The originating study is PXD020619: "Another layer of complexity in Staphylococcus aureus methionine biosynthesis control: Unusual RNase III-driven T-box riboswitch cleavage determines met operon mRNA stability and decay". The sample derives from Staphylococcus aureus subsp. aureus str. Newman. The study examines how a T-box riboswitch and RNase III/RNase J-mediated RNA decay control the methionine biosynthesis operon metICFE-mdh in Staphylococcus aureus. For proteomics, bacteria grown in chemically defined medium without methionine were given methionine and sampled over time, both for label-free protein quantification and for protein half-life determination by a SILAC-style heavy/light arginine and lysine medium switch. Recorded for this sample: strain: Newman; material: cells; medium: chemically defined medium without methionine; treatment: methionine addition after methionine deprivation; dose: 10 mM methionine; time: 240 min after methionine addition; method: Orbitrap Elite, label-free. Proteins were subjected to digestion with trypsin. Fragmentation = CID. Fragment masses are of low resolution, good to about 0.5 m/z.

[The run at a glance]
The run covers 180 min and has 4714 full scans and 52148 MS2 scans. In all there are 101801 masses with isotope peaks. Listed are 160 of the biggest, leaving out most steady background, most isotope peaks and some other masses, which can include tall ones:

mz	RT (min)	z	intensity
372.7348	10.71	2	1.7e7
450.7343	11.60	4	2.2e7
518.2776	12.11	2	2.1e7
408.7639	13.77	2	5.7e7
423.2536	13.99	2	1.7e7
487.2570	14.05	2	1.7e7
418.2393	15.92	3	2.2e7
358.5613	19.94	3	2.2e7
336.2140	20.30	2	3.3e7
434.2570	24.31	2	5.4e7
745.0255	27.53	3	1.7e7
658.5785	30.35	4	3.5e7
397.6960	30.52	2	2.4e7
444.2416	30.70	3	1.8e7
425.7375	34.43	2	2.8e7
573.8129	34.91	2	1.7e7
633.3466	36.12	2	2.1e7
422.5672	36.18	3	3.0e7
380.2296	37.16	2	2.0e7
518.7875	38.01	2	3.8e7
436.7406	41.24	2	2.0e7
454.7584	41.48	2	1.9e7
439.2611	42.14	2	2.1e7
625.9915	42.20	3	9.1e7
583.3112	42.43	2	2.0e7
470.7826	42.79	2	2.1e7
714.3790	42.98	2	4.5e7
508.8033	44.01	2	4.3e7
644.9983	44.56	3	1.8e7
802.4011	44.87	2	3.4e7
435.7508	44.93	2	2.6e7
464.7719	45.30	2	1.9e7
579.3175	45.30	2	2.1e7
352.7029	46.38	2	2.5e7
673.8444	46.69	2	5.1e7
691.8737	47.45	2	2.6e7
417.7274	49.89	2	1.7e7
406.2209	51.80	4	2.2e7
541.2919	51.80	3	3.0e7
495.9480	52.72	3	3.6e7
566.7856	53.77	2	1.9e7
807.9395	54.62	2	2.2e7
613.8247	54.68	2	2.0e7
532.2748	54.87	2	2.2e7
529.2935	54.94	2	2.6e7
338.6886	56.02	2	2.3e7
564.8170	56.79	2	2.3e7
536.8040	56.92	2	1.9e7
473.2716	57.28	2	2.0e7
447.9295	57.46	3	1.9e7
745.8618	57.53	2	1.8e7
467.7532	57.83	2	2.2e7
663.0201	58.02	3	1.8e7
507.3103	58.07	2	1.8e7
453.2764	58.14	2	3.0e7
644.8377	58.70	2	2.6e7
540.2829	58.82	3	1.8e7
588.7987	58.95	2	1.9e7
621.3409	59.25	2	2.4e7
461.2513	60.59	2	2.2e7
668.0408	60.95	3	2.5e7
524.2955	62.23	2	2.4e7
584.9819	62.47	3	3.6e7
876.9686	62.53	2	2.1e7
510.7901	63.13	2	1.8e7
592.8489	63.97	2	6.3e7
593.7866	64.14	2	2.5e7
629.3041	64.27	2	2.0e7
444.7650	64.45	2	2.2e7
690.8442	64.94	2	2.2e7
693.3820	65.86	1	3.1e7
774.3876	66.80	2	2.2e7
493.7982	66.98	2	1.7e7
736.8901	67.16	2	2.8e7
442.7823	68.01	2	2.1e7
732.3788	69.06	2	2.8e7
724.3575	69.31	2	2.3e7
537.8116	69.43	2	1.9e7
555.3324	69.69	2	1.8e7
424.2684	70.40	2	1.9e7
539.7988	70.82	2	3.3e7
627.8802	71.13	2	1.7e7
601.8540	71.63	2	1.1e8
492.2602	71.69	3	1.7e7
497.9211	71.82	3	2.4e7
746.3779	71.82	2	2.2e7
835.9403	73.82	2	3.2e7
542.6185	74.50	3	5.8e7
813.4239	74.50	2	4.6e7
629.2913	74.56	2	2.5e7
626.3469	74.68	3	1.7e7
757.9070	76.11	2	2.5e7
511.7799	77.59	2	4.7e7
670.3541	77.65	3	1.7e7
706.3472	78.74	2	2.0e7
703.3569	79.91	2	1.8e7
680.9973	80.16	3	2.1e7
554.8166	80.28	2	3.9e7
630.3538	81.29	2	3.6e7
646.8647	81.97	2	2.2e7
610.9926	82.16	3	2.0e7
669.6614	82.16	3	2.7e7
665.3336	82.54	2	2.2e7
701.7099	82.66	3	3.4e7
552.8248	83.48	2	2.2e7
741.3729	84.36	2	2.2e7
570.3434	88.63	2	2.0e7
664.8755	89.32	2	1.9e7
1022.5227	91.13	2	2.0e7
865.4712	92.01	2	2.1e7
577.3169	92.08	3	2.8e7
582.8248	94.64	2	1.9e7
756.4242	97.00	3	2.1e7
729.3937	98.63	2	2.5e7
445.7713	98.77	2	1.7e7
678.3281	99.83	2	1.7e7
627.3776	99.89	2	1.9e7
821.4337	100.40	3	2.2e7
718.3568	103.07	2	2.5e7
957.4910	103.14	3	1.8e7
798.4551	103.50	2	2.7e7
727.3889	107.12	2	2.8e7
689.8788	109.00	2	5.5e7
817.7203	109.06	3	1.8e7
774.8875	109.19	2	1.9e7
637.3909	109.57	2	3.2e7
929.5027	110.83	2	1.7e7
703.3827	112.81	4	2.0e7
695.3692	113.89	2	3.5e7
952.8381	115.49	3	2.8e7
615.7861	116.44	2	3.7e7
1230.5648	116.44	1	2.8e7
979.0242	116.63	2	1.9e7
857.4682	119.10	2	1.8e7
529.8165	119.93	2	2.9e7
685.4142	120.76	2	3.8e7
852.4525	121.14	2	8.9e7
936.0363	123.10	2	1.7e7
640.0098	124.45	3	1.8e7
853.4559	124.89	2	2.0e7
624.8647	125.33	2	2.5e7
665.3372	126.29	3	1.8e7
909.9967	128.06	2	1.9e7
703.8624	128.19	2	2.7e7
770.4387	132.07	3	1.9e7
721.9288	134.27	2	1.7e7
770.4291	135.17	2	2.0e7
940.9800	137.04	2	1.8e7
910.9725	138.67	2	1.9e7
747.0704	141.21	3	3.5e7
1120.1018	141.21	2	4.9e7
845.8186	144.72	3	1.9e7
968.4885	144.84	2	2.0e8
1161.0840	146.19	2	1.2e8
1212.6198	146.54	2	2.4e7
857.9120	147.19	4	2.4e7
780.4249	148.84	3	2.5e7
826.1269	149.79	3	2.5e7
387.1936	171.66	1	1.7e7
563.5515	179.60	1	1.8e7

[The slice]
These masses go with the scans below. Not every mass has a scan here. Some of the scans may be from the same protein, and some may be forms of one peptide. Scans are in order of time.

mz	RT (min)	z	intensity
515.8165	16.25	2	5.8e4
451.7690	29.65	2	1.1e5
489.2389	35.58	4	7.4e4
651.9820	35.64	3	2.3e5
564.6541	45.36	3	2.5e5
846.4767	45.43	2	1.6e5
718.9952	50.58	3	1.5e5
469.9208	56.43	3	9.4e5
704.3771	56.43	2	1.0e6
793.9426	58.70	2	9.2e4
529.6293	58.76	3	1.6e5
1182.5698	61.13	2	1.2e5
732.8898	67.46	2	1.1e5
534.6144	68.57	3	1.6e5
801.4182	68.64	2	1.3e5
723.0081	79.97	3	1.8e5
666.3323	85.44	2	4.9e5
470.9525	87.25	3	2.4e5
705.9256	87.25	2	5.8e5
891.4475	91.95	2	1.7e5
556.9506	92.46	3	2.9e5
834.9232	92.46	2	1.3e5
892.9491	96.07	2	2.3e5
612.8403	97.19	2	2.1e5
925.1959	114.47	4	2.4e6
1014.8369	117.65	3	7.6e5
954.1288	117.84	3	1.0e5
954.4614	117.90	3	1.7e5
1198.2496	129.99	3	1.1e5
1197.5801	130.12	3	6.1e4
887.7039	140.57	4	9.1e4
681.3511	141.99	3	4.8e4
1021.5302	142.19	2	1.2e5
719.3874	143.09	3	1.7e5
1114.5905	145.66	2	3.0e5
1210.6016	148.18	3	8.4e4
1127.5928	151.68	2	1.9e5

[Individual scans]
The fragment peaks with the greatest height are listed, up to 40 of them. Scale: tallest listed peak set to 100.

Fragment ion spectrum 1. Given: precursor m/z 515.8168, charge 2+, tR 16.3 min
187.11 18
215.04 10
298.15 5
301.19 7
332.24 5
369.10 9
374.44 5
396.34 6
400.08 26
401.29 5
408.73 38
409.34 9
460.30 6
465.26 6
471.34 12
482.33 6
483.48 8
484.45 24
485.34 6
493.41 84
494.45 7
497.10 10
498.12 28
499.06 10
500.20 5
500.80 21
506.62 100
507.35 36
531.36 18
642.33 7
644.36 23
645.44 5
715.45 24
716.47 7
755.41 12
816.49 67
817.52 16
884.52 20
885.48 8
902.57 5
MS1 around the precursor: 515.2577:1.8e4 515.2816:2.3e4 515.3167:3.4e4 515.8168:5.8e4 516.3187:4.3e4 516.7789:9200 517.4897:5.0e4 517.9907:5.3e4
Proposed sequence: TLTALAQGKK (confidence 0.99)
Source protein: Transcription-repair-coupling factor (mfd, Q99WA0)
Fragment matches:
- prec-H2O++, 506.62
- y8+, 816.49
- y8++, 408.73
- y7+, 715.45
- y6+, 644.36
- b9+, 884.52
- a2+, 187.11
- y5+, 531.36
- y8+ isotope, 817.52
- b2+, 215.04
- b4-H2O+, 369.10
- b9+ isotope, 885.48
- y7+ isotope, 716.47
- y4+, 460.30
- y9++, 465.26
- b5-H2O+, 482.33
- b3-H2O+, 298.15
- y3+, 332.24
- y6+ isotope, 645.44

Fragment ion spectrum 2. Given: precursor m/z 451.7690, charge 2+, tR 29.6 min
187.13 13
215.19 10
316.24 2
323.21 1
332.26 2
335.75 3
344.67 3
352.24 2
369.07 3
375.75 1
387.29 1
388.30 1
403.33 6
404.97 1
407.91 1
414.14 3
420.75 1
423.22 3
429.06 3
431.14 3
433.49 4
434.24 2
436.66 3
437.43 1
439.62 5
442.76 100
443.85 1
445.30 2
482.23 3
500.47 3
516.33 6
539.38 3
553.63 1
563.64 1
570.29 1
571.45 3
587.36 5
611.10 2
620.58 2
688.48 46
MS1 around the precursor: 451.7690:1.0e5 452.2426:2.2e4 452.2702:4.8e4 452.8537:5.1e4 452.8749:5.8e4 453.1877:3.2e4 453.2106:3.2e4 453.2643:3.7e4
Against scan 1, this peptide measures about 128.10 Da lighter. Shared peaks include that scan's b2+. Moved by the same mass: that scan's y4+ to 332.26 (y3+ here), y5+ to 403.33 (y4+ here), y6+ to 516.33 (y5+ here), y7+ to 587.36 (y6+ here), y8+ to 688.48 (y7+ here).
Proposed sequence: TLTALAQGK (confidence 0.99)
Source protein: Transcription-repair-coupling factor (mfd, Q99WA0)
Fragment matches:
- prec-H2O++, 442.76
- y7+, 688.48
- a2+ or y2-NH3+, 187.13
- b2+, 215.19
- y4+, 403.33
- y5+, 516.33
- y6+, 587.36
- b5+, 500.47
- b6+, 571.45
- y3+, 332.26
- b3+, 316.24
- b4+, 387.29

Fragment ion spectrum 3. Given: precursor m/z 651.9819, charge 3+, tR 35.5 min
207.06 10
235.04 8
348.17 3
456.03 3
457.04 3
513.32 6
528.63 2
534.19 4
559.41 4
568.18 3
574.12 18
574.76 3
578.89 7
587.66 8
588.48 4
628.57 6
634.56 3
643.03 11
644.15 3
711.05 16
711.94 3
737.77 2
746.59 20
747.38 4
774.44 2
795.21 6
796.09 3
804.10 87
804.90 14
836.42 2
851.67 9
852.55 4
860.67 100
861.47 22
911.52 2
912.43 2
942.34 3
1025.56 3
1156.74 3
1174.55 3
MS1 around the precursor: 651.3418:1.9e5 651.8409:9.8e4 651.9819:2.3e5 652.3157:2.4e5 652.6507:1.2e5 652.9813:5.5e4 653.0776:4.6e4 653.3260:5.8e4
Proposed sequence: AYIDAINNDKTSYSHNK (confidence 0.90)
Source protein: Aminotransferase (NWMN_0919, A0A0H3K7A7)
Fragment matches:
- y15++, 860.67
- y14++, 804.10
- y13++, 746.59
- y15+++, 574.12
- y12++, 711.05
- a2+, 207.06
- y15-H2O++, 851.67
- b2+, 235.04
- b5+, 534.19
- b3+, 348.17
- y7+, 836.42

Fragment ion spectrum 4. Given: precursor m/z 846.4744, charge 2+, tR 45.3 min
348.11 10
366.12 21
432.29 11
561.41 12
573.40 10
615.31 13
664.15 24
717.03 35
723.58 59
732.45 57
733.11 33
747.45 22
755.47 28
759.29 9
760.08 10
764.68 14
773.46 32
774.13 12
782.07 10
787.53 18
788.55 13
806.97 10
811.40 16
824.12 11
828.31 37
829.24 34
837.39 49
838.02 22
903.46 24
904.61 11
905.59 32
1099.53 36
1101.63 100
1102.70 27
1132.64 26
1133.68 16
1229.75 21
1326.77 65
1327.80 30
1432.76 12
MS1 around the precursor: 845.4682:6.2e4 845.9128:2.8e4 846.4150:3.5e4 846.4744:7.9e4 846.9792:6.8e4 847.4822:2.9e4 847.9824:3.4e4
Proposed sequence: LDHPKPVPYSVAQIK (confidence 0.99)
Source protein: Uncharacterized protein (NWMN_1123, A0A0H3KFY5)
Fragment matches:
- y10+, 1101.63
- y12+, 1326.77
- y13-H2O++, 723.58
- y13++, 732.45
- prec-H2O++, 837.39
- b13++, 717.03
- y8+, 905.59
- b14++, 773.46
- y12+ isotope, 1327.80
- y10+ isotope, 1102.70
- y12++, 664.15
- y11+, 1229.75
- b3+, 366.12
- b7+, 787.53
- y11++, 615.31
- b13+, 1432.76
- b5-H2O+, 573.40
- b3-H2O+, 348.11

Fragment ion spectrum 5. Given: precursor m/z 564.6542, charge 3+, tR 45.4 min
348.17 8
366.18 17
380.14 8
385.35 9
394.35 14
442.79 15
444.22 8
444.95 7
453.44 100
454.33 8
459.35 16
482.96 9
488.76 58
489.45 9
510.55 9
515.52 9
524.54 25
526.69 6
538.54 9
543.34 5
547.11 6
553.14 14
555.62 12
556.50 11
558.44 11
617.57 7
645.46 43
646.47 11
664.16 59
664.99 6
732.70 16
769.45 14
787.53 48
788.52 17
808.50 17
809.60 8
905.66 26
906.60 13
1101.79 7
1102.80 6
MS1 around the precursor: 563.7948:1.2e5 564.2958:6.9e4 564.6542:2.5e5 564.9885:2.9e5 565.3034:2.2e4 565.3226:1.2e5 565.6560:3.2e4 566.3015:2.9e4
Same neutral mass as scan 4, at another charge and at about the same time. Recurring here: that scan's b3+, b7+, y8+, y10+, y12++ and y13++.
Proposed sequence: LDHPKPVPYSVAQIK (confidence 0.99)
Source protein: Uncharacterized protein (NWMN_1123, A0A0H3KFY5)
Fragment matches:
- y8++, 453.44
- y12++, 664.16
- y13+++, 488.76
- b7+, 787.53
- y6+, 645.46
- y8+, 905.66
- b9++, 524.54
- b3+, 366.18
- y7+, 808.50
- b7+ isotope, 788.52
- y4+, 459.35
- y13++, 732.70
- b8++, 442.79
- b7++, 394.35
- b7-H2O+, 769.45
- y8+ isotope, 906.60
- y5+, 558.44
- y6+ isotope, 646.47
- b9-H2O++, 515.52
- b7-H2O++, 385.35
- y7+ isotope, 809.60
- b3-H2O+, 348.17
- y8-H2O++, 444.22
- y10+, 1101.79
- b11++, 617.57
- y10+ isotope, 1102.80

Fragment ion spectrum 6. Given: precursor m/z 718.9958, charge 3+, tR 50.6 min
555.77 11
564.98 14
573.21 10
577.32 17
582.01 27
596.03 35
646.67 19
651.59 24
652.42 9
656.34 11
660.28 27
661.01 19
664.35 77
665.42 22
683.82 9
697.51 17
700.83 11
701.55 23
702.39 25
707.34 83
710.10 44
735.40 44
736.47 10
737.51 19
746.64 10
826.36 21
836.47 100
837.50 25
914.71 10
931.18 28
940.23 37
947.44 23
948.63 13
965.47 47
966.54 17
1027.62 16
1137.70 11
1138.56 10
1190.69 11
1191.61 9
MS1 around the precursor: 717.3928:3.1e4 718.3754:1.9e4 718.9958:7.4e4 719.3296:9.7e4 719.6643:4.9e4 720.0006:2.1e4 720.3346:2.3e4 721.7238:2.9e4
Proposed sequence: YIKEYESNYETASDDSLK (confidence 0.99)
Source protein: Uncharacterized protein (NWMN_1123, A0A0H3KFY5)
Fragment matches:
- y8+, 836.47
- y6+, 664.35
- y9+, 965.47
- y7+, 735.40
- y16++, 940.23
- b9++, 596.03
- b10++, 660.28
- y8+ isotope, 837.50
- y9-H2O+, 947.44
- b6+, 826.36
- b12-H2O++, 737.51
- y5+, 577.32
- b5+, 697.51
- y9+ isotope, 966.54
- b8+, 1027.62
- y10++, 564.98
- b9+, 1190.69
- b12++, 746.64
- y7+ isotope, 736.47
- b9+ isotope, 1191.61

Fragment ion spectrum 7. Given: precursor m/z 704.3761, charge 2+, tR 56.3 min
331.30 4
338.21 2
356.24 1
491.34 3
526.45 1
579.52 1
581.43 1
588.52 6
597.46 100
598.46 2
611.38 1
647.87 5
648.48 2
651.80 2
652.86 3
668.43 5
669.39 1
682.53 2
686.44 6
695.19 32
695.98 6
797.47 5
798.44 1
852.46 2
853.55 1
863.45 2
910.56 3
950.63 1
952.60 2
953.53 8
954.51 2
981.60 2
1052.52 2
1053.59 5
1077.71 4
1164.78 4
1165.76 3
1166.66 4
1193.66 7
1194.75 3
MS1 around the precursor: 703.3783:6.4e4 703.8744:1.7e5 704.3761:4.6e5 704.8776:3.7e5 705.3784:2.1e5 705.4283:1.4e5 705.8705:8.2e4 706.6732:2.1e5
Proposed sequence: ITPDALESHISPK (confidence 0.99)
Source protein: Aminotransferase (NWMN_0919, A0A0H3K7A7)
Fragment matches:
- y11++, 597.46
- prec-H2O++, 695.19
- y11+, 1193.66
- y7+, 797.47
- y12++, 647.87
- y6+, 668.43
- y3+, 331.30
- b11+, 1164.78
- b10+, 1077.71
- y11+ isotope, 1194.75
- y9++, 491.34
- y8+, 910.56
- b11+ isotope, 1165.76
- y9+, 981.60
- y7+ isotope, 798.44
- y6+ isotope, 669.39
- y5+, 581.43
- b6+, 611.38

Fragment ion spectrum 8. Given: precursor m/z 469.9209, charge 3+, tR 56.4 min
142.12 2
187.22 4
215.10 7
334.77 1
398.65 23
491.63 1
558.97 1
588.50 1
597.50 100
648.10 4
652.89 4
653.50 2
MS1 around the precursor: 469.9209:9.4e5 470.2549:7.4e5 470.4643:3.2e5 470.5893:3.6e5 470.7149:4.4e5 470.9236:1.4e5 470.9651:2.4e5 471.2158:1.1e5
Proposed sequence: ITPDALESHISPK (confidence 0.90)
Source protein: Aminotransferase (NWMN_0919, A0A0H3K7A7)
Fragment matches:
- y11++, 597.50
- y11+++, 398.65
- b2+, 215.10
- y12++, 648.10
- a2+, 187.22

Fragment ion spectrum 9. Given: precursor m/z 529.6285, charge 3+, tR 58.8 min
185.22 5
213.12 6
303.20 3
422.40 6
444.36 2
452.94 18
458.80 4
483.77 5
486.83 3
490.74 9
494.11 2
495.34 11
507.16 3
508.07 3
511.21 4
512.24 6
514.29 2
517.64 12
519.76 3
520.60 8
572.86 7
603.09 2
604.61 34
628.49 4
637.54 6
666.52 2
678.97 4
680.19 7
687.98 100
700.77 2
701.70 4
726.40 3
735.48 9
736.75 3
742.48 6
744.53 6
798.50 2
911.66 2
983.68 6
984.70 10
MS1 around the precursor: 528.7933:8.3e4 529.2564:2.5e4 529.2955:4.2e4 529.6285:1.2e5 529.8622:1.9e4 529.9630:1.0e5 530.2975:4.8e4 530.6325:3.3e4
Proposed sequence: VLTETAEDRLQAIK (confidence 0.99)
Source protein: Transcription-repair-coupling factor (mfd, Q99WA0)
Fragment matches:
- y12++, 687.98
- y13-H2O+++, 490.74
- y13-H2O++, 735.48
- y10++, 572.86
- b2+, 213.12
- y11++, 637.54
- y7++, 422.40
- a2+, 185.22
- y8++, 486.83
- b7-H2O+, 726.40

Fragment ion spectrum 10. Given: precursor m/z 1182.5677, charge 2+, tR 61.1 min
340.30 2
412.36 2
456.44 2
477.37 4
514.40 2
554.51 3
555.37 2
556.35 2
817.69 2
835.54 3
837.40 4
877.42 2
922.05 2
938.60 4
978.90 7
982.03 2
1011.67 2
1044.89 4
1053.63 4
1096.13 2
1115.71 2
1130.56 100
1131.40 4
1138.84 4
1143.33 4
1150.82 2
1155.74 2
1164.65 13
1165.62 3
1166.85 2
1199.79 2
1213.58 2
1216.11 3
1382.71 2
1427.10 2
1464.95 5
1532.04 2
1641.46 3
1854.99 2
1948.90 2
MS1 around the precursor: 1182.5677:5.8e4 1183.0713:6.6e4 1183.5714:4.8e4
Proposed sequence: no peptide assigned

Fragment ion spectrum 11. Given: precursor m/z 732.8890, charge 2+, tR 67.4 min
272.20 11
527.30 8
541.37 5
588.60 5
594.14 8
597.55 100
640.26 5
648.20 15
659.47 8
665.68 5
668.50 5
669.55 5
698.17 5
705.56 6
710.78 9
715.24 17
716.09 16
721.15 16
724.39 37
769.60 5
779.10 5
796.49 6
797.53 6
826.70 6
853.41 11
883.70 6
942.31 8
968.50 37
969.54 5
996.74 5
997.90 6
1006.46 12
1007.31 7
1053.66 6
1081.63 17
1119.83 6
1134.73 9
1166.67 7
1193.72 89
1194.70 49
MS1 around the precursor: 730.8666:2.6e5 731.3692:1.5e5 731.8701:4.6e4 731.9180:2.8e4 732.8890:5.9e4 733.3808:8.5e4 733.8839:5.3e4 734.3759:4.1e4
Compared with scan 8, this peptide measures about 57.02 Da heavier. Shared peaks include scan 8's y11++ and y12++. Moved by the same mass: that scan's b2+ to 272.20.
Proposed sequence: [Carbamidomethyl]-ITPDALESHISPK (confidence 0.75)
Source protein: Aminotransferase (NWMN_0919, A0A0H3K7A7), if the peptide is right
Fragment matches:
- y11++, 597.55
- y11+, 1193.72
- y11+ isotope, 1194.70
- y12++, 648.20
- b2+, 272.20
- b10+, 1134.73
- a5+, 527.30
- a7+, 769.60

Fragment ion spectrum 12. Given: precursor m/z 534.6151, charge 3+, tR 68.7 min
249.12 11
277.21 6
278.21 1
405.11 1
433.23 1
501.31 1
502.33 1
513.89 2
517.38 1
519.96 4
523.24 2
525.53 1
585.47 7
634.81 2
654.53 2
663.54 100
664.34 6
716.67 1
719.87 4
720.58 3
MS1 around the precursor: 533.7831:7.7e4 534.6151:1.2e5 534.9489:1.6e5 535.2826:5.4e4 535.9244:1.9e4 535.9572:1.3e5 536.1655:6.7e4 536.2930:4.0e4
Proposed sequence: YLGVETLEVGQTHR (confidence 0.90)
Source protein: Transcription-repair-coupling factor (mfd, Q99WA0)
Fragment matches:
- y12++, 663.54
- a2+, 249.12
- y10++, 585.47
- b2+, 277.21
- y13++, 719.87
- y12-H2O++, 654.53

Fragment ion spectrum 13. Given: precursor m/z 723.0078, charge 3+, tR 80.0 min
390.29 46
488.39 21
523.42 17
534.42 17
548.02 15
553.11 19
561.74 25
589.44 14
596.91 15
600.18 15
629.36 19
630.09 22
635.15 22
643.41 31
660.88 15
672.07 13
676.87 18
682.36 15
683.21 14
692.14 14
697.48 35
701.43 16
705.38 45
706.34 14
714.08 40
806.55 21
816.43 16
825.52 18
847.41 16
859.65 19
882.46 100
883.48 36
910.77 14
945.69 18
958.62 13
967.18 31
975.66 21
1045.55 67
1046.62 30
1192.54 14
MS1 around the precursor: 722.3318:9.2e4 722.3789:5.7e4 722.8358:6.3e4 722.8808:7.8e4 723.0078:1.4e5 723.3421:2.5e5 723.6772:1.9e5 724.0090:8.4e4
Proposed sequence: FSC[Carbamidomethyl]KPVQQFYGQYDIMR (confidence 0.99)
Source protein: Transcription-repair-coupling factor (mfd, Q99WA0)
Fragment matches:
- y7+, 882.46
- y8+, 1045.55
- y7+ isotope, 883.48
- y5+, 697.48
- y15++, 967.18
- b10++, 643.41
- y8+ isotope, 1046.62
- b9++, 561.74
- b8++, 488.39
- b8+, 975.66
- b9-H2O++, 553.11
- y6+, 825.52
- y4+, 534.42
- b4+ or y8++, 523.42
- b6-H2O+, 701.43
- b7+, 847.41
- y10++, 660.88
- y9++, 596.91
- y9+, 1192.54
- b11++, 672.07

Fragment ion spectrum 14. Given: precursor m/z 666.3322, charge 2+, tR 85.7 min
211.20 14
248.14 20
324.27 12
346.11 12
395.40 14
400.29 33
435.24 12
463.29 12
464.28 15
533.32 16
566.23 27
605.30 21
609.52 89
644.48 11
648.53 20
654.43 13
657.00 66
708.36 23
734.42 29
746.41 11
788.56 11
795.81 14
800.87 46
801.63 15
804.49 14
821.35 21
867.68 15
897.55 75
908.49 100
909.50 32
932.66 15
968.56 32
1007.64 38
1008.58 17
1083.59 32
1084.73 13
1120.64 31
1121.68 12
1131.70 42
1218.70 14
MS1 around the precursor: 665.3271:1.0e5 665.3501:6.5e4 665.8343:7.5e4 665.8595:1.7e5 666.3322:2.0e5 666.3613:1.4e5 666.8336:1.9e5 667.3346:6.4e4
Proposed sequence: ISYAYEMDVLK (confidence 0.99)
Source protein: Aminotransferase (NWMN_0919, A0A0H3K7A7)
Fragment matches:
- y7+, 897.55
- prec-H2O++, 657.00
- y9+, 1131.70
- y8+, 968.56
- y6+, 734.42
- y5+, 605.30
- y10+, 1218.70
- b4+, 435.24
- b3-H2O+, 346.11

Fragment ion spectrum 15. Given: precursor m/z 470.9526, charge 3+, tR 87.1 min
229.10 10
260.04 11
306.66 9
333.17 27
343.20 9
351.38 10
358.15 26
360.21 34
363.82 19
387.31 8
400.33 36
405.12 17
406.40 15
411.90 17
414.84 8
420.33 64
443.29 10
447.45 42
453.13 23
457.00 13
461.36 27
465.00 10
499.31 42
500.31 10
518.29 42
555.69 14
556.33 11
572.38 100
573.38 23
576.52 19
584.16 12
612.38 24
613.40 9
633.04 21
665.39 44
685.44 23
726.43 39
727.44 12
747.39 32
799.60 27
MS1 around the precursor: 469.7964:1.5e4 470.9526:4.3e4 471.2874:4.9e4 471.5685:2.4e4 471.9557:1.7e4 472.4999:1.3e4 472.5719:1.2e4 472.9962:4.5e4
Proposed sequence: RNEVLNIVNVLK (confidence 0.99)
Source protein: Aminotransferase (NWMN_0919, A0A0H3K7A7)
Fragment matches:
- y5+, 572.38
- b7++, 420.33
- b4+, 499.31
- b6+, 726.43
- y7++ or b3+, 400.33
- y7+, 799.60
- b5+, 612.38
- y5+ isotope, 573.38
- y6+, 685.44
- b11++, 633.04
- b6++, 363.82
- b10++, 576.52
- y8++, 457.00
- b6+ isotope, 727.44
- prec-H2O+++, 465.00
- b4+ isotope, 500.31
- y6++, 343.20
- b5++, 306.66
- b5+ isotope, 613.40

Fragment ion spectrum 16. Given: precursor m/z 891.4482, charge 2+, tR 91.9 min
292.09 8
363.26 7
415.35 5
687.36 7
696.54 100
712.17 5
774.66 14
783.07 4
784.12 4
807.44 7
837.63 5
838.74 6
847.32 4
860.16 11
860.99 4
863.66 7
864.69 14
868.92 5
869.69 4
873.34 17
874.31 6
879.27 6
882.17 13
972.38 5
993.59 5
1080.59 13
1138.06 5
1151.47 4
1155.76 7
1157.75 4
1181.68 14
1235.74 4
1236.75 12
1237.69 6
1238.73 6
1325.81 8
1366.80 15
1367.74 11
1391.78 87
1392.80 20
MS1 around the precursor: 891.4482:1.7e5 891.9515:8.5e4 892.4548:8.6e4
Proposed sequence: SFGVPLTSVSFMTHGSK (confidence 0.90)
Source protein: Uncharacterized protein (NWMN_1123, A0A0H3KFY5)
Fragment matches:
- y13++, 696.54
- y13+, 1391.78
- y13+ isotope, 1392.80
- y15++, 774.66
- y11+, 1181.68
- y10+, 1080.59
- prec-H2O++, 882.17
- b3+, 292.09
- a4+, 363.26
- y7+, 807.44
- y9+, 993.59
- b12-H2O+, 1235.74

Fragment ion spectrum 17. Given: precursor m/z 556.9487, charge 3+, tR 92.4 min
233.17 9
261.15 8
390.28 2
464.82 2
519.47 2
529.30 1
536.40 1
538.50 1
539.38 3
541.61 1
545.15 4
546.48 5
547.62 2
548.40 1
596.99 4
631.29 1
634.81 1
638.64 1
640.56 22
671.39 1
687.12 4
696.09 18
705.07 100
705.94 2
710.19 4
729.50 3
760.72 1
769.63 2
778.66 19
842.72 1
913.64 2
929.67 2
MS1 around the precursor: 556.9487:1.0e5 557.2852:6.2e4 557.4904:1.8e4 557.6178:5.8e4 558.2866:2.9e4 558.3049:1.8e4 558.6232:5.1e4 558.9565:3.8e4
Proposed sequence: LFESTYFDHQILR (confidence 0.99)
Source protein: Transcription-repair-coupling factor (mfd, Q99WA0)
Fragment matches:
- y11++, 705.07
- y10++, 640.56
- y12++, 778.66
- y11-H2O++, 696.09
- a2+, 233.17
- b2+, 261.15
- y8++, 546.48
- y9++, 596.99
- y12+++, 519.47

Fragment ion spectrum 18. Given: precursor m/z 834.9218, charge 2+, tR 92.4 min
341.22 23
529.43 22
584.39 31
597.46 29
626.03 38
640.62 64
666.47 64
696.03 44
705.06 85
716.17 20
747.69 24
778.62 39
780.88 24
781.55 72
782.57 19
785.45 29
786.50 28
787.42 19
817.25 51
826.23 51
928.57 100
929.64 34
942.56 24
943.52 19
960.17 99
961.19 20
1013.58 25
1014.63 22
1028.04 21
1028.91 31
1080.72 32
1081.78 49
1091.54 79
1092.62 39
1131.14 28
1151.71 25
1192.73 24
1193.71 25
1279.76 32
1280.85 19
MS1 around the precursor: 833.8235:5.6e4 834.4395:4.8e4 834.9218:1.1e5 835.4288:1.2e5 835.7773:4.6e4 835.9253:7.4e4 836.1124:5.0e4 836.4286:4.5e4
The same neutral mass as scan 17, in a different charge state and at about the same time. Shared peaks include scan 17's y10++, y11++ and y12++.
Proposed sequence: LFESTYFDHQILR (confidence 0.99)
Source protein: Transcription-repair-coupling factor (mfd, Q99WA0)
Fragment matches:
- y7+, 928.57
- y11++, 705.06
- y8+, 1091.54
- y6+, 781.55
- y10++, 640.62
- y5+, 666.47
- prec-H2O++, 826.23
- y12++, 778.62
- y8+ isotope, 1092.62
- y7+ isotope, 929.64
- y10+, 1279.76
- y9+, 1192.73
- y4+, 529.43
- y10+ isotope, 1280.85
- y6+ isotope, 782.57

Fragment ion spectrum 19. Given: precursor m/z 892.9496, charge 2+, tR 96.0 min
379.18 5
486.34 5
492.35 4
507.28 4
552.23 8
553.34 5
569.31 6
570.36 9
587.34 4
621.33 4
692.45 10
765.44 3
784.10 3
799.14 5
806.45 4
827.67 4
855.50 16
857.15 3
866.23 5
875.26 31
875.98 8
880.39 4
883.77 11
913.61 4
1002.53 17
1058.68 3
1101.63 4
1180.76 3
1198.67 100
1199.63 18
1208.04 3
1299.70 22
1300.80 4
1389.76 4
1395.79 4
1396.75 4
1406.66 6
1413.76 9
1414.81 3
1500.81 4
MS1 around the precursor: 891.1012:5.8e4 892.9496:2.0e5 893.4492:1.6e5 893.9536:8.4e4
Proposed sequence: IGNSNTPVFYAEIMTK (confidence 0.99)
Source protein: Uncharacterized protein (NWMN_1123, A0A0H3KFY5)
Fragment matches:
- y10+, 1198.67
- y11+, 1299.70
- y10+ isotope, 1199.63
- y8+, 1002.53
- y7+, 855.50
- prec-H2O++, 883.77
- y6+, 692.45
- b6-NH3+, 570.36
- y12+, 1413.76
- b13+, 1406.66
- b6-H2O+, 569.31
- y3+, 379.18
- b5+, 486.34
- b13-NH3+, 1389.76
- y9+, 1101.63
- y13+, 1500.81
- b6+, 587.34
- y4+, 492.35
- y5+, 621.33
- y11+ isotope, 1300.80
- y12-H2O+, 1395.79
- b9-NH3+, 913.61
- y10-H2O+, 1180.76
- y12+ isotope, 1414.81
- b8-H2O+, 765.44

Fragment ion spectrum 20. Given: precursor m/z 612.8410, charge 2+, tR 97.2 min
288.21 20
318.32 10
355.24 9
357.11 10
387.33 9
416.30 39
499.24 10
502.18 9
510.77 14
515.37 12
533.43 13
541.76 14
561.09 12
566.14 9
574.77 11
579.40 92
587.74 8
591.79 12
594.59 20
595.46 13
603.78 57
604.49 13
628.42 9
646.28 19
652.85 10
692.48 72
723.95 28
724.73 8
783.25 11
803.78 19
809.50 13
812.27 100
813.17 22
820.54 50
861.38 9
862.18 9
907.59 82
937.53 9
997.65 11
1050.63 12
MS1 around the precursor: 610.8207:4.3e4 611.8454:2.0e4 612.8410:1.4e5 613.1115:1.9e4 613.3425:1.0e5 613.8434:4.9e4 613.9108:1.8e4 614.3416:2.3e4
Proposed sequence: FGLSQLYQLR (confidence 0.99)
Source protein: Transcription-repair-coupling factor (mfd, Q99WA0)
Fragment matches:
- y4+, 579.40
- y7+, 907.59
- y5+, 692.48
- prec-H2O++, 603.78
- y6+, 820.54
- y3+, 416.30
- y2+, 288.21
- b6+, 646.28
- y8++, 510.77
- b7+, 809.50
- b5+, 533.43
- b9+, 1050.63
- b5-H2O+, 515.37
- b3+, 318.32
- b8+, 937.53
- b6-H2O+, 628.42
- b4-H2O+, 387.33

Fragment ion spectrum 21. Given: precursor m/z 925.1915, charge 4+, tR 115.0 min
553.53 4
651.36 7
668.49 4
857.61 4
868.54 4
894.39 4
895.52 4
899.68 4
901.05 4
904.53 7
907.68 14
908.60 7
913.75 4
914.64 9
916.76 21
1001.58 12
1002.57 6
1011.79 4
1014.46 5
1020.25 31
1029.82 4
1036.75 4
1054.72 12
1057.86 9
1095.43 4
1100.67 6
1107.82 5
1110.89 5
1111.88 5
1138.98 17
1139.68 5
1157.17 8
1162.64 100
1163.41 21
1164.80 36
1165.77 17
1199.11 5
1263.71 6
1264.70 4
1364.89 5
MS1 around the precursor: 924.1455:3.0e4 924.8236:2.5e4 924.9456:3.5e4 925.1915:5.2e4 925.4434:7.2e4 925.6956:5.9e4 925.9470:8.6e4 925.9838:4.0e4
Proposed sequence: no peptide assigned

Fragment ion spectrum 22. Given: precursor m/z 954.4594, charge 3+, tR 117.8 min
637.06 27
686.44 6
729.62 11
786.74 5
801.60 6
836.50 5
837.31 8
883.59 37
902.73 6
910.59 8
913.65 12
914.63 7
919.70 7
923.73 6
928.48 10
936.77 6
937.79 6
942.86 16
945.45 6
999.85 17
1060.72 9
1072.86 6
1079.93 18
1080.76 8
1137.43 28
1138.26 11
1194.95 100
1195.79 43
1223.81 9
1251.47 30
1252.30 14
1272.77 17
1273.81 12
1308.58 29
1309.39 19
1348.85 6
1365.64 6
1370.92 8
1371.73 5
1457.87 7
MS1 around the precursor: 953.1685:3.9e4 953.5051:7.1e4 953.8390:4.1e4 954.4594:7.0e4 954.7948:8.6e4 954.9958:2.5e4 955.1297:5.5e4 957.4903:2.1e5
Proposed sequence: MNNLDDC[Carbamidomethyl]VN[Deamidated]LTIGQPDFPMPDVVKK (confidence 0.75); or MNNLDDC[Carbamidomethyl]VNLTIGQ[Deamidated]PDFPMPDVVKK (confidence 0.10)
Too few site-determining ions to place the modification firmly.
Source protein: Aminotransferase (NWMN_0919, A0A0H3K7A7)
Fragment matches, assuming the first:
- b21++ or y21++, 1194.95
- y22++, 1251.47
- y23++, 1308.58
- b20++ or y20++, 1137.43
- y11++, 637.06
- y19++ or b19-H2O++, 1079.93
- y11+, 1272.77
- y8+, 913.65
- y11+ isotope, 1273.81
- y13++, 729.62
- y9+, 1060.72
- y13+, 1457.87
- y8+ isotope, 914.63
- b8-NH3+, 945.45
- y24++, 1365.64
- b6-NH3+, 686.44
- y15++, 836.50

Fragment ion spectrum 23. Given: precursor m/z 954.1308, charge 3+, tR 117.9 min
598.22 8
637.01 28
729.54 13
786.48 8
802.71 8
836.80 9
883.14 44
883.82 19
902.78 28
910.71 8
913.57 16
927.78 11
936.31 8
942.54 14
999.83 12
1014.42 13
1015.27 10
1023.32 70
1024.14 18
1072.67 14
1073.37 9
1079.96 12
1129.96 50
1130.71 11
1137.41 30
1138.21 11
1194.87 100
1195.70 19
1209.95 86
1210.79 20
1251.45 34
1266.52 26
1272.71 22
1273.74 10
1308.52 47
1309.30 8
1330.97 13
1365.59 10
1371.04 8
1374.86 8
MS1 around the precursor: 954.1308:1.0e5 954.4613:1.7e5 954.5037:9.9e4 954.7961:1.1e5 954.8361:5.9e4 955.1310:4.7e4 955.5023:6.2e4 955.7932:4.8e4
Proposed sequence: MNNLDDC[Carbamidomethyl]VNLTIGQPDFPMPDVVKK (confidence 0.90)
Source protein: Aminotransferase (NWMN_0919, A0A0H3K7A7)
Fragment matches:
- y21++ or b21++, 1194.87
- b18++, 1023.32
- y23++, 1308.52
- y22++, 1251.45
- y20++ or b20++, 1137.41
- y11++, 637.01
- y11+, 1272.71
- y8+, 913.57
- y13++, 729.54
- y18++, 999.83
- y24++, 1365.59
- y11+ isotope, 1273.74
- y15++, 836.80
- y24+++, 910.71

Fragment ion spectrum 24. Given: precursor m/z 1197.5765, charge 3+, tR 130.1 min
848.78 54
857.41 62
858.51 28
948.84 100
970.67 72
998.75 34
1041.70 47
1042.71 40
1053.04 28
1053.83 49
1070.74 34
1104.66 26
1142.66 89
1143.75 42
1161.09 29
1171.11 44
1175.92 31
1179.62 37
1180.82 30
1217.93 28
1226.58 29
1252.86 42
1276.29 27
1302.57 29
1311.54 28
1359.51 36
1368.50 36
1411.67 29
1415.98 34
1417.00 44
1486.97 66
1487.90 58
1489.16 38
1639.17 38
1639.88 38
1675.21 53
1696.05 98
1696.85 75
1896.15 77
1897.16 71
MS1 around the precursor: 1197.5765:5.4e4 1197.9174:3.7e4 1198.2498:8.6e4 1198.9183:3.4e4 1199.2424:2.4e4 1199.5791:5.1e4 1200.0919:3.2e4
Proposed sequence: LTFMHAYNC[Carbamidomethyl]IC[Carbamidomethyl]ANVPAQIAC[Carbamidomethyl]ITALNEGLEAPK (confidence 0.90)
Source protein: Aminotransferase (NWMN_0919, A0A0H3K7A7)
Fragment matches:
- y18++, 948.84
- b14+, 1696.05
- y11+, 1142.66
- y18+, 1896.15
- y9+, 970.67
- y18+ isotope, 1897.16
- y14+, 1486.97
- y8+, 857.41
- y14+ isotope, 1487.90
- b14++, 848.78
- y10+, 1041.70
- y11+ isotope, 1143.75
- b26++, 1489.16
- b29++, 1639.17
- y13+, 1415.98
- b23-H2O++, 1302.57
- b11+, 1411.67
- y8+ isotope, 858.51
- b23++, 1311.54
- b18++, 1053.04

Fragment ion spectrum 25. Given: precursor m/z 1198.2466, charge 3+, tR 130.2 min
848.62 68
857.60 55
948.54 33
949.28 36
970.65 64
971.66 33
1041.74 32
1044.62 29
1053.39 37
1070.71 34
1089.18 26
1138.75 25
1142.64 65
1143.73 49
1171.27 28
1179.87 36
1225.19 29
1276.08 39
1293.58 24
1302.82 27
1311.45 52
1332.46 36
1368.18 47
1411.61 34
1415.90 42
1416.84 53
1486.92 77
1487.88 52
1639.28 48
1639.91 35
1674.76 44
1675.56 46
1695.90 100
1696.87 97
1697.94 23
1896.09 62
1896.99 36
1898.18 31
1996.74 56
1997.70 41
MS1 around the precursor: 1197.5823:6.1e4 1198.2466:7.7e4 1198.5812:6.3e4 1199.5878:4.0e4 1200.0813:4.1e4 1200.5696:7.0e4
Proposed sequence: LTFMHAYNC[Carbamidomethyl]IC[Carbamidomethyl]AN[Deamidated]VPAQIAC[Carbamidomethyl]ITALNEGLEAPK selected as M+1 (confidence 0.60); or LTFMHAYNC[Carbamidomethyl]IC[Carbamidomethyl]ANVPAQ[Deamidated]IAC[Carbamidomethyl]ITALNEGLEAPK selected as M+1 (confidence 0.20); or LTFMHAYN[Deamidated]C[Carbamidomethyl]IC[Carbamidomethyl]ANVPAQIAC[Carbamidomethyl]ITALNEGLEAPK selected as M+1 (confidence 0.10)
Source protein: Aminotransferase (NWMN_0919, A0A0H3K7A7)
Fragment matches, assuming the first:
- y14+, 1486.92
- y11+, 1142.64
- y9+, 970.65
- y18+, 1896.09
- y8+, 857.60
- y14+ isotope, 1487.88
- y11+ isotope, 1143.73
- b29++, 1639.28
- b24++, 1368.18
- b30++, 1674.76
- y13+, 1415.90
- b22++, 1276.08
- y18+ isotope, 1896.99
- b11+, 1411.61
- y18++, 948.54
- y9+ isotope, 971.66
- y10+, 1041.74
- b18-H2O++, 1044.62
- y22++, 1171.27
- b23-H2O++, 1302.82
- b19++, 1089.18
- b9+, 1138.75

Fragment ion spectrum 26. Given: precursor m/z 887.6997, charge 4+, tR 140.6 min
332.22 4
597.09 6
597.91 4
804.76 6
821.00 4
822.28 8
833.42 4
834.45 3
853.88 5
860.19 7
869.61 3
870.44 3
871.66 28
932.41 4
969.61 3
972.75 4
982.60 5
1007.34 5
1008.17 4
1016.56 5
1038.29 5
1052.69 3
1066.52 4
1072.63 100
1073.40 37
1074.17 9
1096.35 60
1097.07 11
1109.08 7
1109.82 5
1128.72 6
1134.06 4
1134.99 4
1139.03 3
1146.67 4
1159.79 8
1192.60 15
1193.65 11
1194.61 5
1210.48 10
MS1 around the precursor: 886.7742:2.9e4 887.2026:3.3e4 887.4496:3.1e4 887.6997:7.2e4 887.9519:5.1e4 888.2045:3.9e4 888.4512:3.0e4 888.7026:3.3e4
Proposed sequence: SKDNVEEVDITTASDYIITEEVISHLKEELK (confidence 0.90)
Source protein: a variant or close relative of Transcription-repair-coupling factor (mfd, Q99WA0)
Fragment matches:
- b29+++ or y9+, 1097.07
- y21++, 1210.48
- y20++, 1159.79
- y19++, 1109.08
- b9+, 1016.56
- y16++, 972.75

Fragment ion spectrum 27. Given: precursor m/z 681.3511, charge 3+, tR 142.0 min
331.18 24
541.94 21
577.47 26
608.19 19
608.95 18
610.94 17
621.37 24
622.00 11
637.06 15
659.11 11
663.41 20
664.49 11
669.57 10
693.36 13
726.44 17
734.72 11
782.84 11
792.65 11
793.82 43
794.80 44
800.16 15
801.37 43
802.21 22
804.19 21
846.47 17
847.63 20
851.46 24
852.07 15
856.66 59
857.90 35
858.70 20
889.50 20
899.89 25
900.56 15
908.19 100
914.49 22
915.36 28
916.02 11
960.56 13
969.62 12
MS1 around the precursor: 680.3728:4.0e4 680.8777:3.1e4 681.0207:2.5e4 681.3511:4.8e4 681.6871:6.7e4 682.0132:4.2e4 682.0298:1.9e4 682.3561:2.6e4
Proposed sequence: DTKDEVLPALAYFTFSPK (confidence 0.90)
Source protein: Uncharacterized protein (NWMN_1123, A0A0H3KFY5)
Fragment matches:
- b15++, 856.66
- b7+, 801.37
- b11++, 577.47
- b16++, 899.89
- y11++, 621.37
- y3+, 331.18
- b7+ isotope, 802.21
- b10++, 541.94
- y7+, 889.50
- b15-H2O++, 847.63
- y6+, 726.44
- y8+, 960.56
- b9+, 969.62
- b12++, 659.11

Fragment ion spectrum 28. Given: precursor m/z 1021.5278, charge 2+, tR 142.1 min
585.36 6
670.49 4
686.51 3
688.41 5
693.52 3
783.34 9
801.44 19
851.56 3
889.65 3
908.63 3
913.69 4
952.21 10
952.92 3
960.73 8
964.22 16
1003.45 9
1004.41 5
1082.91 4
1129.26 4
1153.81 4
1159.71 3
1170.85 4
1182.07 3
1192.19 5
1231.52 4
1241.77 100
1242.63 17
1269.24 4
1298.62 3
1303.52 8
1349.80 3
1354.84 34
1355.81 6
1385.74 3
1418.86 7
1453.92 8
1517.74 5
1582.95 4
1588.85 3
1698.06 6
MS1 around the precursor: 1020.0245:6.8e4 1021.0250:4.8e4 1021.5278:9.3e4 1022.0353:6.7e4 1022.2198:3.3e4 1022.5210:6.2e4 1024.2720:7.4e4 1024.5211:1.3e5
Same neutral mass as scan 27, at another charge and at about the same time. Shared peaks include that scan's b7+, y7+ and y8+.
Proposed sequence: DTKDEVLPALAYFTFSPK (confidence 0.99)
Source protein: Uncharacterized protein (NWMN_1123, A0A0H3KFY5)
Fragment matches:
- y11+, 1241.77
- y12+, 1354.84
- b7+, 801.44
- y11+ isotope, 1242.63
- y17++, 964.22
- y13+, 1453.92
- y8+, 960.73
- y15+, 1698.06
- y12+ isotope, 1355.81
- b6+, 688.41
- b6-H2O+, 670.49
- y14+, 1582.95
- y16++, 913.69
- b11+, 1153.81
- y7+, 889.65

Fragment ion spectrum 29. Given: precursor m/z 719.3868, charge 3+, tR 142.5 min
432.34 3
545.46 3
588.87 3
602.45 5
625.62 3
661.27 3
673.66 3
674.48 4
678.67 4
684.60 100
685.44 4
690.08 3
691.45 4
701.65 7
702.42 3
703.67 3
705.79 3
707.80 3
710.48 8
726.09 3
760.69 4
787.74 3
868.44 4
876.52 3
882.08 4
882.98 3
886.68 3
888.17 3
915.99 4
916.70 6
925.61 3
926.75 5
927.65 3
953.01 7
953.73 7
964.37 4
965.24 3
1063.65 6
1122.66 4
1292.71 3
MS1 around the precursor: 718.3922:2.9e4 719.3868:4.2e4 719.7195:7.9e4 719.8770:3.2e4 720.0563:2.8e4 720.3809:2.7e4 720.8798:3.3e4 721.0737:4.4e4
Proposed sequence: no reliable match

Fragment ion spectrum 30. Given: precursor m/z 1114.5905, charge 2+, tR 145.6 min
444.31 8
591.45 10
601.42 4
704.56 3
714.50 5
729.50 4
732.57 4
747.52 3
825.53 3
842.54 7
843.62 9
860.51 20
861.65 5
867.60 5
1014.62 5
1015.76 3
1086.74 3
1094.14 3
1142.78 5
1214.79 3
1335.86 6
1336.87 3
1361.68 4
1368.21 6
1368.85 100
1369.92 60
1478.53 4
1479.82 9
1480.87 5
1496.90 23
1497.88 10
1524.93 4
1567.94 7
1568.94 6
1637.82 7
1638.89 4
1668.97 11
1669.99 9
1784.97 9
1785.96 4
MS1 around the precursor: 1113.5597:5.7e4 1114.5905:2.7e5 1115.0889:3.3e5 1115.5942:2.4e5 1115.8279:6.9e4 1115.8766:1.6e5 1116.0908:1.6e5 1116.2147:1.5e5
Proposed sequence: LGFEITAQPEGAFYIFPSIK (confidence 0.99)
Source protein: Aminotransferase (NWMN_0919, A0A0H3K7A7)
Fragment matches:
- y12+, 1368.85
- y12+ isotope, 1369.92
- y13+, 1496.90
- b8+, 860.51
- y15+, 1668.97
- y13+ isotope, 1497.88
- y5+, 591.45
- y13-NH3+, 1479.82
- b8-NH3+, 843.62
- b16+, 1784.97
- y15+ isotope, 1669.99
- y4+, 444.31
- y14+, 1567.94
- b8-H2O+, 842.54
- b15+, 1637.82
- y14+ isotope, 1568.94
- y10+, 1142.78
- b8+ isotope, 861.65
- b7-H2O+, 714.50
- y8+, 1014.62
- y13-NH3+ isotope, 1480.87
- y7+, 867.60
- b13+, 1361.68
- b15+ isotope, 1638.89
- b14+, 1524.93
- b16+ isotope, 1785.96
- b7+, 732.57
- y8+ isotope, 1015.76
- b10+, 1086.74
- y6+, 704.56
- b12+, 1214.79

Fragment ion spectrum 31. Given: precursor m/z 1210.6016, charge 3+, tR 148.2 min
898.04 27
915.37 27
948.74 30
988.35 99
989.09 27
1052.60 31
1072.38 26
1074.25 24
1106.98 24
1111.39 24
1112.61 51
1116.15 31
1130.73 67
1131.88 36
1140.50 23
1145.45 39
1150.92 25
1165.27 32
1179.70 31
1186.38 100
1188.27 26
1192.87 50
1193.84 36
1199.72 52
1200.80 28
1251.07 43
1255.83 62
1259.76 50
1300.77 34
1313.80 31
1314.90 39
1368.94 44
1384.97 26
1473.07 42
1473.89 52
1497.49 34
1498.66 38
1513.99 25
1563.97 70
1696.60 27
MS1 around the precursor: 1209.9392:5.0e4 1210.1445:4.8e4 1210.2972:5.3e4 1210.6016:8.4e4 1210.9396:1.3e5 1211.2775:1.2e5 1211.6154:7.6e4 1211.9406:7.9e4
Proposed sequence: IKETEESLTVEPDSFISNIIESGN[Deamidated]GFIGQSFIK (confidence 0.45)
Source protein: a variant or close relative of Transcription-repair-coupling factor (mfd, Q99WA0), if the peptide is right
Fragment matches:
- y22++, 1186.38
- b10+, 1130.73
- y12+, 1255.83
- b11+, 1259.76
- y23++, 1251.07
- b10+ isotope, 1131.88
- y13+, 1384.97
- b21++, 1188.27
- y10+, 1111.39

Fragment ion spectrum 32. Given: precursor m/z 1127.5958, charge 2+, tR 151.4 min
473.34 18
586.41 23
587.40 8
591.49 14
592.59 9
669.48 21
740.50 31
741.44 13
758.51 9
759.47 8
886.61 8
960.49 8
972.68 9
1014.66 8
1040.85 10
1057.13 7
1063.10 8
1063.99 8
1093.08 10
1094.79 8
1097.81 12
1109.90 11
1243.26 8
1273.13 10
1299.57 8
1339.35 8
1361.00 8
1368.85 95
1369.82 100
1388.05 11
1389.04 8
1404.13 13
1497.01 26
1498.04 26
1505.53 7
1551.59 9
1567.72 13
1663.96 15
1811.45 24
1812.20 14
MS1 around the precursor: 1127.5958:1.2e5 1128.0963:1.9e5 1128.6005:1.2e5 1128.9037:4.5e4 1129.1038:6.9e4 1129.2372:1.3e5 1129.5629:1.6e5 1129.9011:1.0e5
Proposed sequence: [Delta:H(2)C(2)]-LGFEITAQPEGAFYIFPSIK (confidence 0.40)
Source protein: Aminotransferase (NWMN_0919, A0A0H3K7A7), if the peptide is right
Fragment matches:
- b13-H2O+, 1369.82
- y12+, 1368.85
- b7-H2O+, 740.50
- y13+ isotope, 1498.04
- y13+, 1497.01
- b5+, 586.41
- b6-H2O+, 669.48
- b4+, 473.34
- b15+, 1663.96
- y5+, 591.49
- b7-H2O+ isotope, 741.44
- b7+, 758.51
- b10-H2O+, 1094.79
- b8+, 886.61
- b5+ isotope, 587.40
- y8+, 1014.66

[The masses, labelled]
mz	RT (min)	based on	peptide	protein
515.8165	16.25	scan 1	TLTALAQGKK	mfd
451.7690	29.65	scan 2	TLTALAQGK	mfd
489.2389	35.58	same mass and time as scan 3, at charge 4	AYIDAINNDKTSYSHNK	Aminotransferase (A0A0H3K7A7)
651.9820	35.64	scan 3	AYIDAINNDKTSYSHNK	Aminotransferase (A0A0H3K7A7)
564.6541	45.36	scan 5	LDHPKPVPYSVAQIK	Uncharacterized protein (A0A0H3KFY5)
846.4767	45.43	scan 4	LDHPKPVPYSVAQIK	Uncharacterized protein (A0A0H3KFY5)
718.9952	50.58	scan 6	YIKEYESNYETASDDSLK	Uncharacterized protein (A0A0H3KFY5)
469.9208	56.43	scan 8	ITPDALESHISPK	Aminotransferase (A0A0H3K7A7)
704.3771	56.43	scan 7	ITPDALESHISPK	Aminotransferase (A0A0H3K7A7)
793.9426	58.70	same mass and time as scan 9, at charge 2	VLTETAEDRLQAIK	mfd
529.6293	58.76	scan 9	VLTETAEDRLQAIK	mfd
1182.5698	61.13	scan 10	unassigned	-
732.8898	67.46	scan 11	[Carbamidomethyl]-ITPDALESHISPK (uncertain)	Aminotransferase (A0A0H3K7A7), if the peptide is right
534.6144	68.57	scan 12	YLGVETLEVGQTHR	mfd
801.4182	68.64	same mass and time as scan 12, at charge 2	YLGVETLEVGQTHR	mfd
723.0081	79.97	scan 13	FSC[Carbamidomethyl]KPVQQFYGQYDIMR	mfd
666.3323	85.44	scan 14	ISYAYEMDVLK	Aminotransferase (A0A0H3K7A7)
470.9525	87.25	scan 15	RNEVLNIVNVLK	Aminotransferase (A0A0H3K7A7)
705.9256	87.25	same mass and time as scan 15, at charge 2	RNEVLNIVNVLK	Aminotransferase (A0A0H3K7A7)
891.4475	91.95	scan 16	SFGVPLTSVSFMTHGSK	Uncharacterized protein (A0A0H3KFY5)
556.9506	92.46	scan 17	LFESTYFDHQILR	mfd
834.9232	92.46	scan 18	LFESTYFDHQILR	mfd
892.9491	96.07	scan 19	IGNSNTPVFYAEIMTK	Uncharacterized protein (A0A0H3KFY5)
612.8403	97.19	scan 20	FGLSQLYQLR	mfd
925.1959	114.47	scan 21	unassigned	-
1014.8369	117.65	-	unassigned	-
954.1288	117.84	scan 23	MNNLDDC[Carbamidomethyl]VNLTIGQPDFPMPDVVKK	Aminotransferase (A0A0H3K7A7)
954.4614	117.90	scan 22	MNNLDDC[Carbamidomethyl]VN[Deamidated]LTIGQPDFPMPDVVKK (site uncertain)	Aminotransferase (A0A0H3K7A7)
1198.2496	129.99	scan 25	LTFMHAYNC[Carbamidomethyl]IC[Carbamidomethyl]AN[Deamidated]VPAQIAC[Carbamidomethyl]ITALNEGLEAPK selected as M+1 (uncertain)	Aminotransferase (A0A0H3K7A7)
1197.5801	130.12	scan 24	LTFMHAYNC[Carbamidomethyl]IC[Carbamidomethyl]ANVPAQIAC[Carbamidomethyl]ITALNEGLEAPK	Aminotransferase (A0A0H3K7A7)
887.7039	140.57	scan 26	SKDNVEEVDITTASDYIITEEVISHLKEELK	a variant or close relative of mfd
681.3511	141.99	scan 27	DTKDEVLPALAYFTFSPK	Uncharacterized protein (A0A0H3KFY5)
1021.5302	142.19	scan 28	DTKDEVLPALAYFTFSPK	Uncharacterized protein (A0A0H3KFY5)
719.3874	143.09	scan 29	unassigned	-
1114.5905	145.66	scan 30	LGFEITAQPEGAFYIFPSIK	Aminotransferase (A0A0H3K7A7)
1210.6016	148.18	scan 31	IKETEESLTVEPDSFISNIIESGN[Deamidated]GFIGQSFIK (only a guess)	a variant or close relative of mfd, if the peptide is right
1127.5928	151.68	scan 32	[Delta:H(2)C(2)]-LGFEITAQPEGAFYIFPSIK (only a guess)	Aminotransferase (A0A0H3K7A7), if the peptide is right

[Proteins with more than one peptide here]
- Scans 1, 2, 9, 12, 13, 17, 18, 20 and 26: 8 peptides of Transcription-repair-coupling factor (mfd, Q99WA0) or of its close relatives. Scan 31 may belong here too.
- Scans 3, 7, 8, 14, 15, 22, 23, 24, 25 and 30: 7 peptides of Aminotransferase (NWMN_0919, A0A0H3K7A7). These scans cover residues 24-65, 148-160, 179-190, 254-285, 305-324 and 361-371 of its 384 residues. Scans 11 and 32 may belong here too.
- Scans 4, 5, 6, 16, 19, 27 and 28: 5 peptides of Uncharacterized protein (NWMN_1123, A0A0H3KFY5). These scans cover residues 157-172, 213-262 and 300-317 of its 317 residues.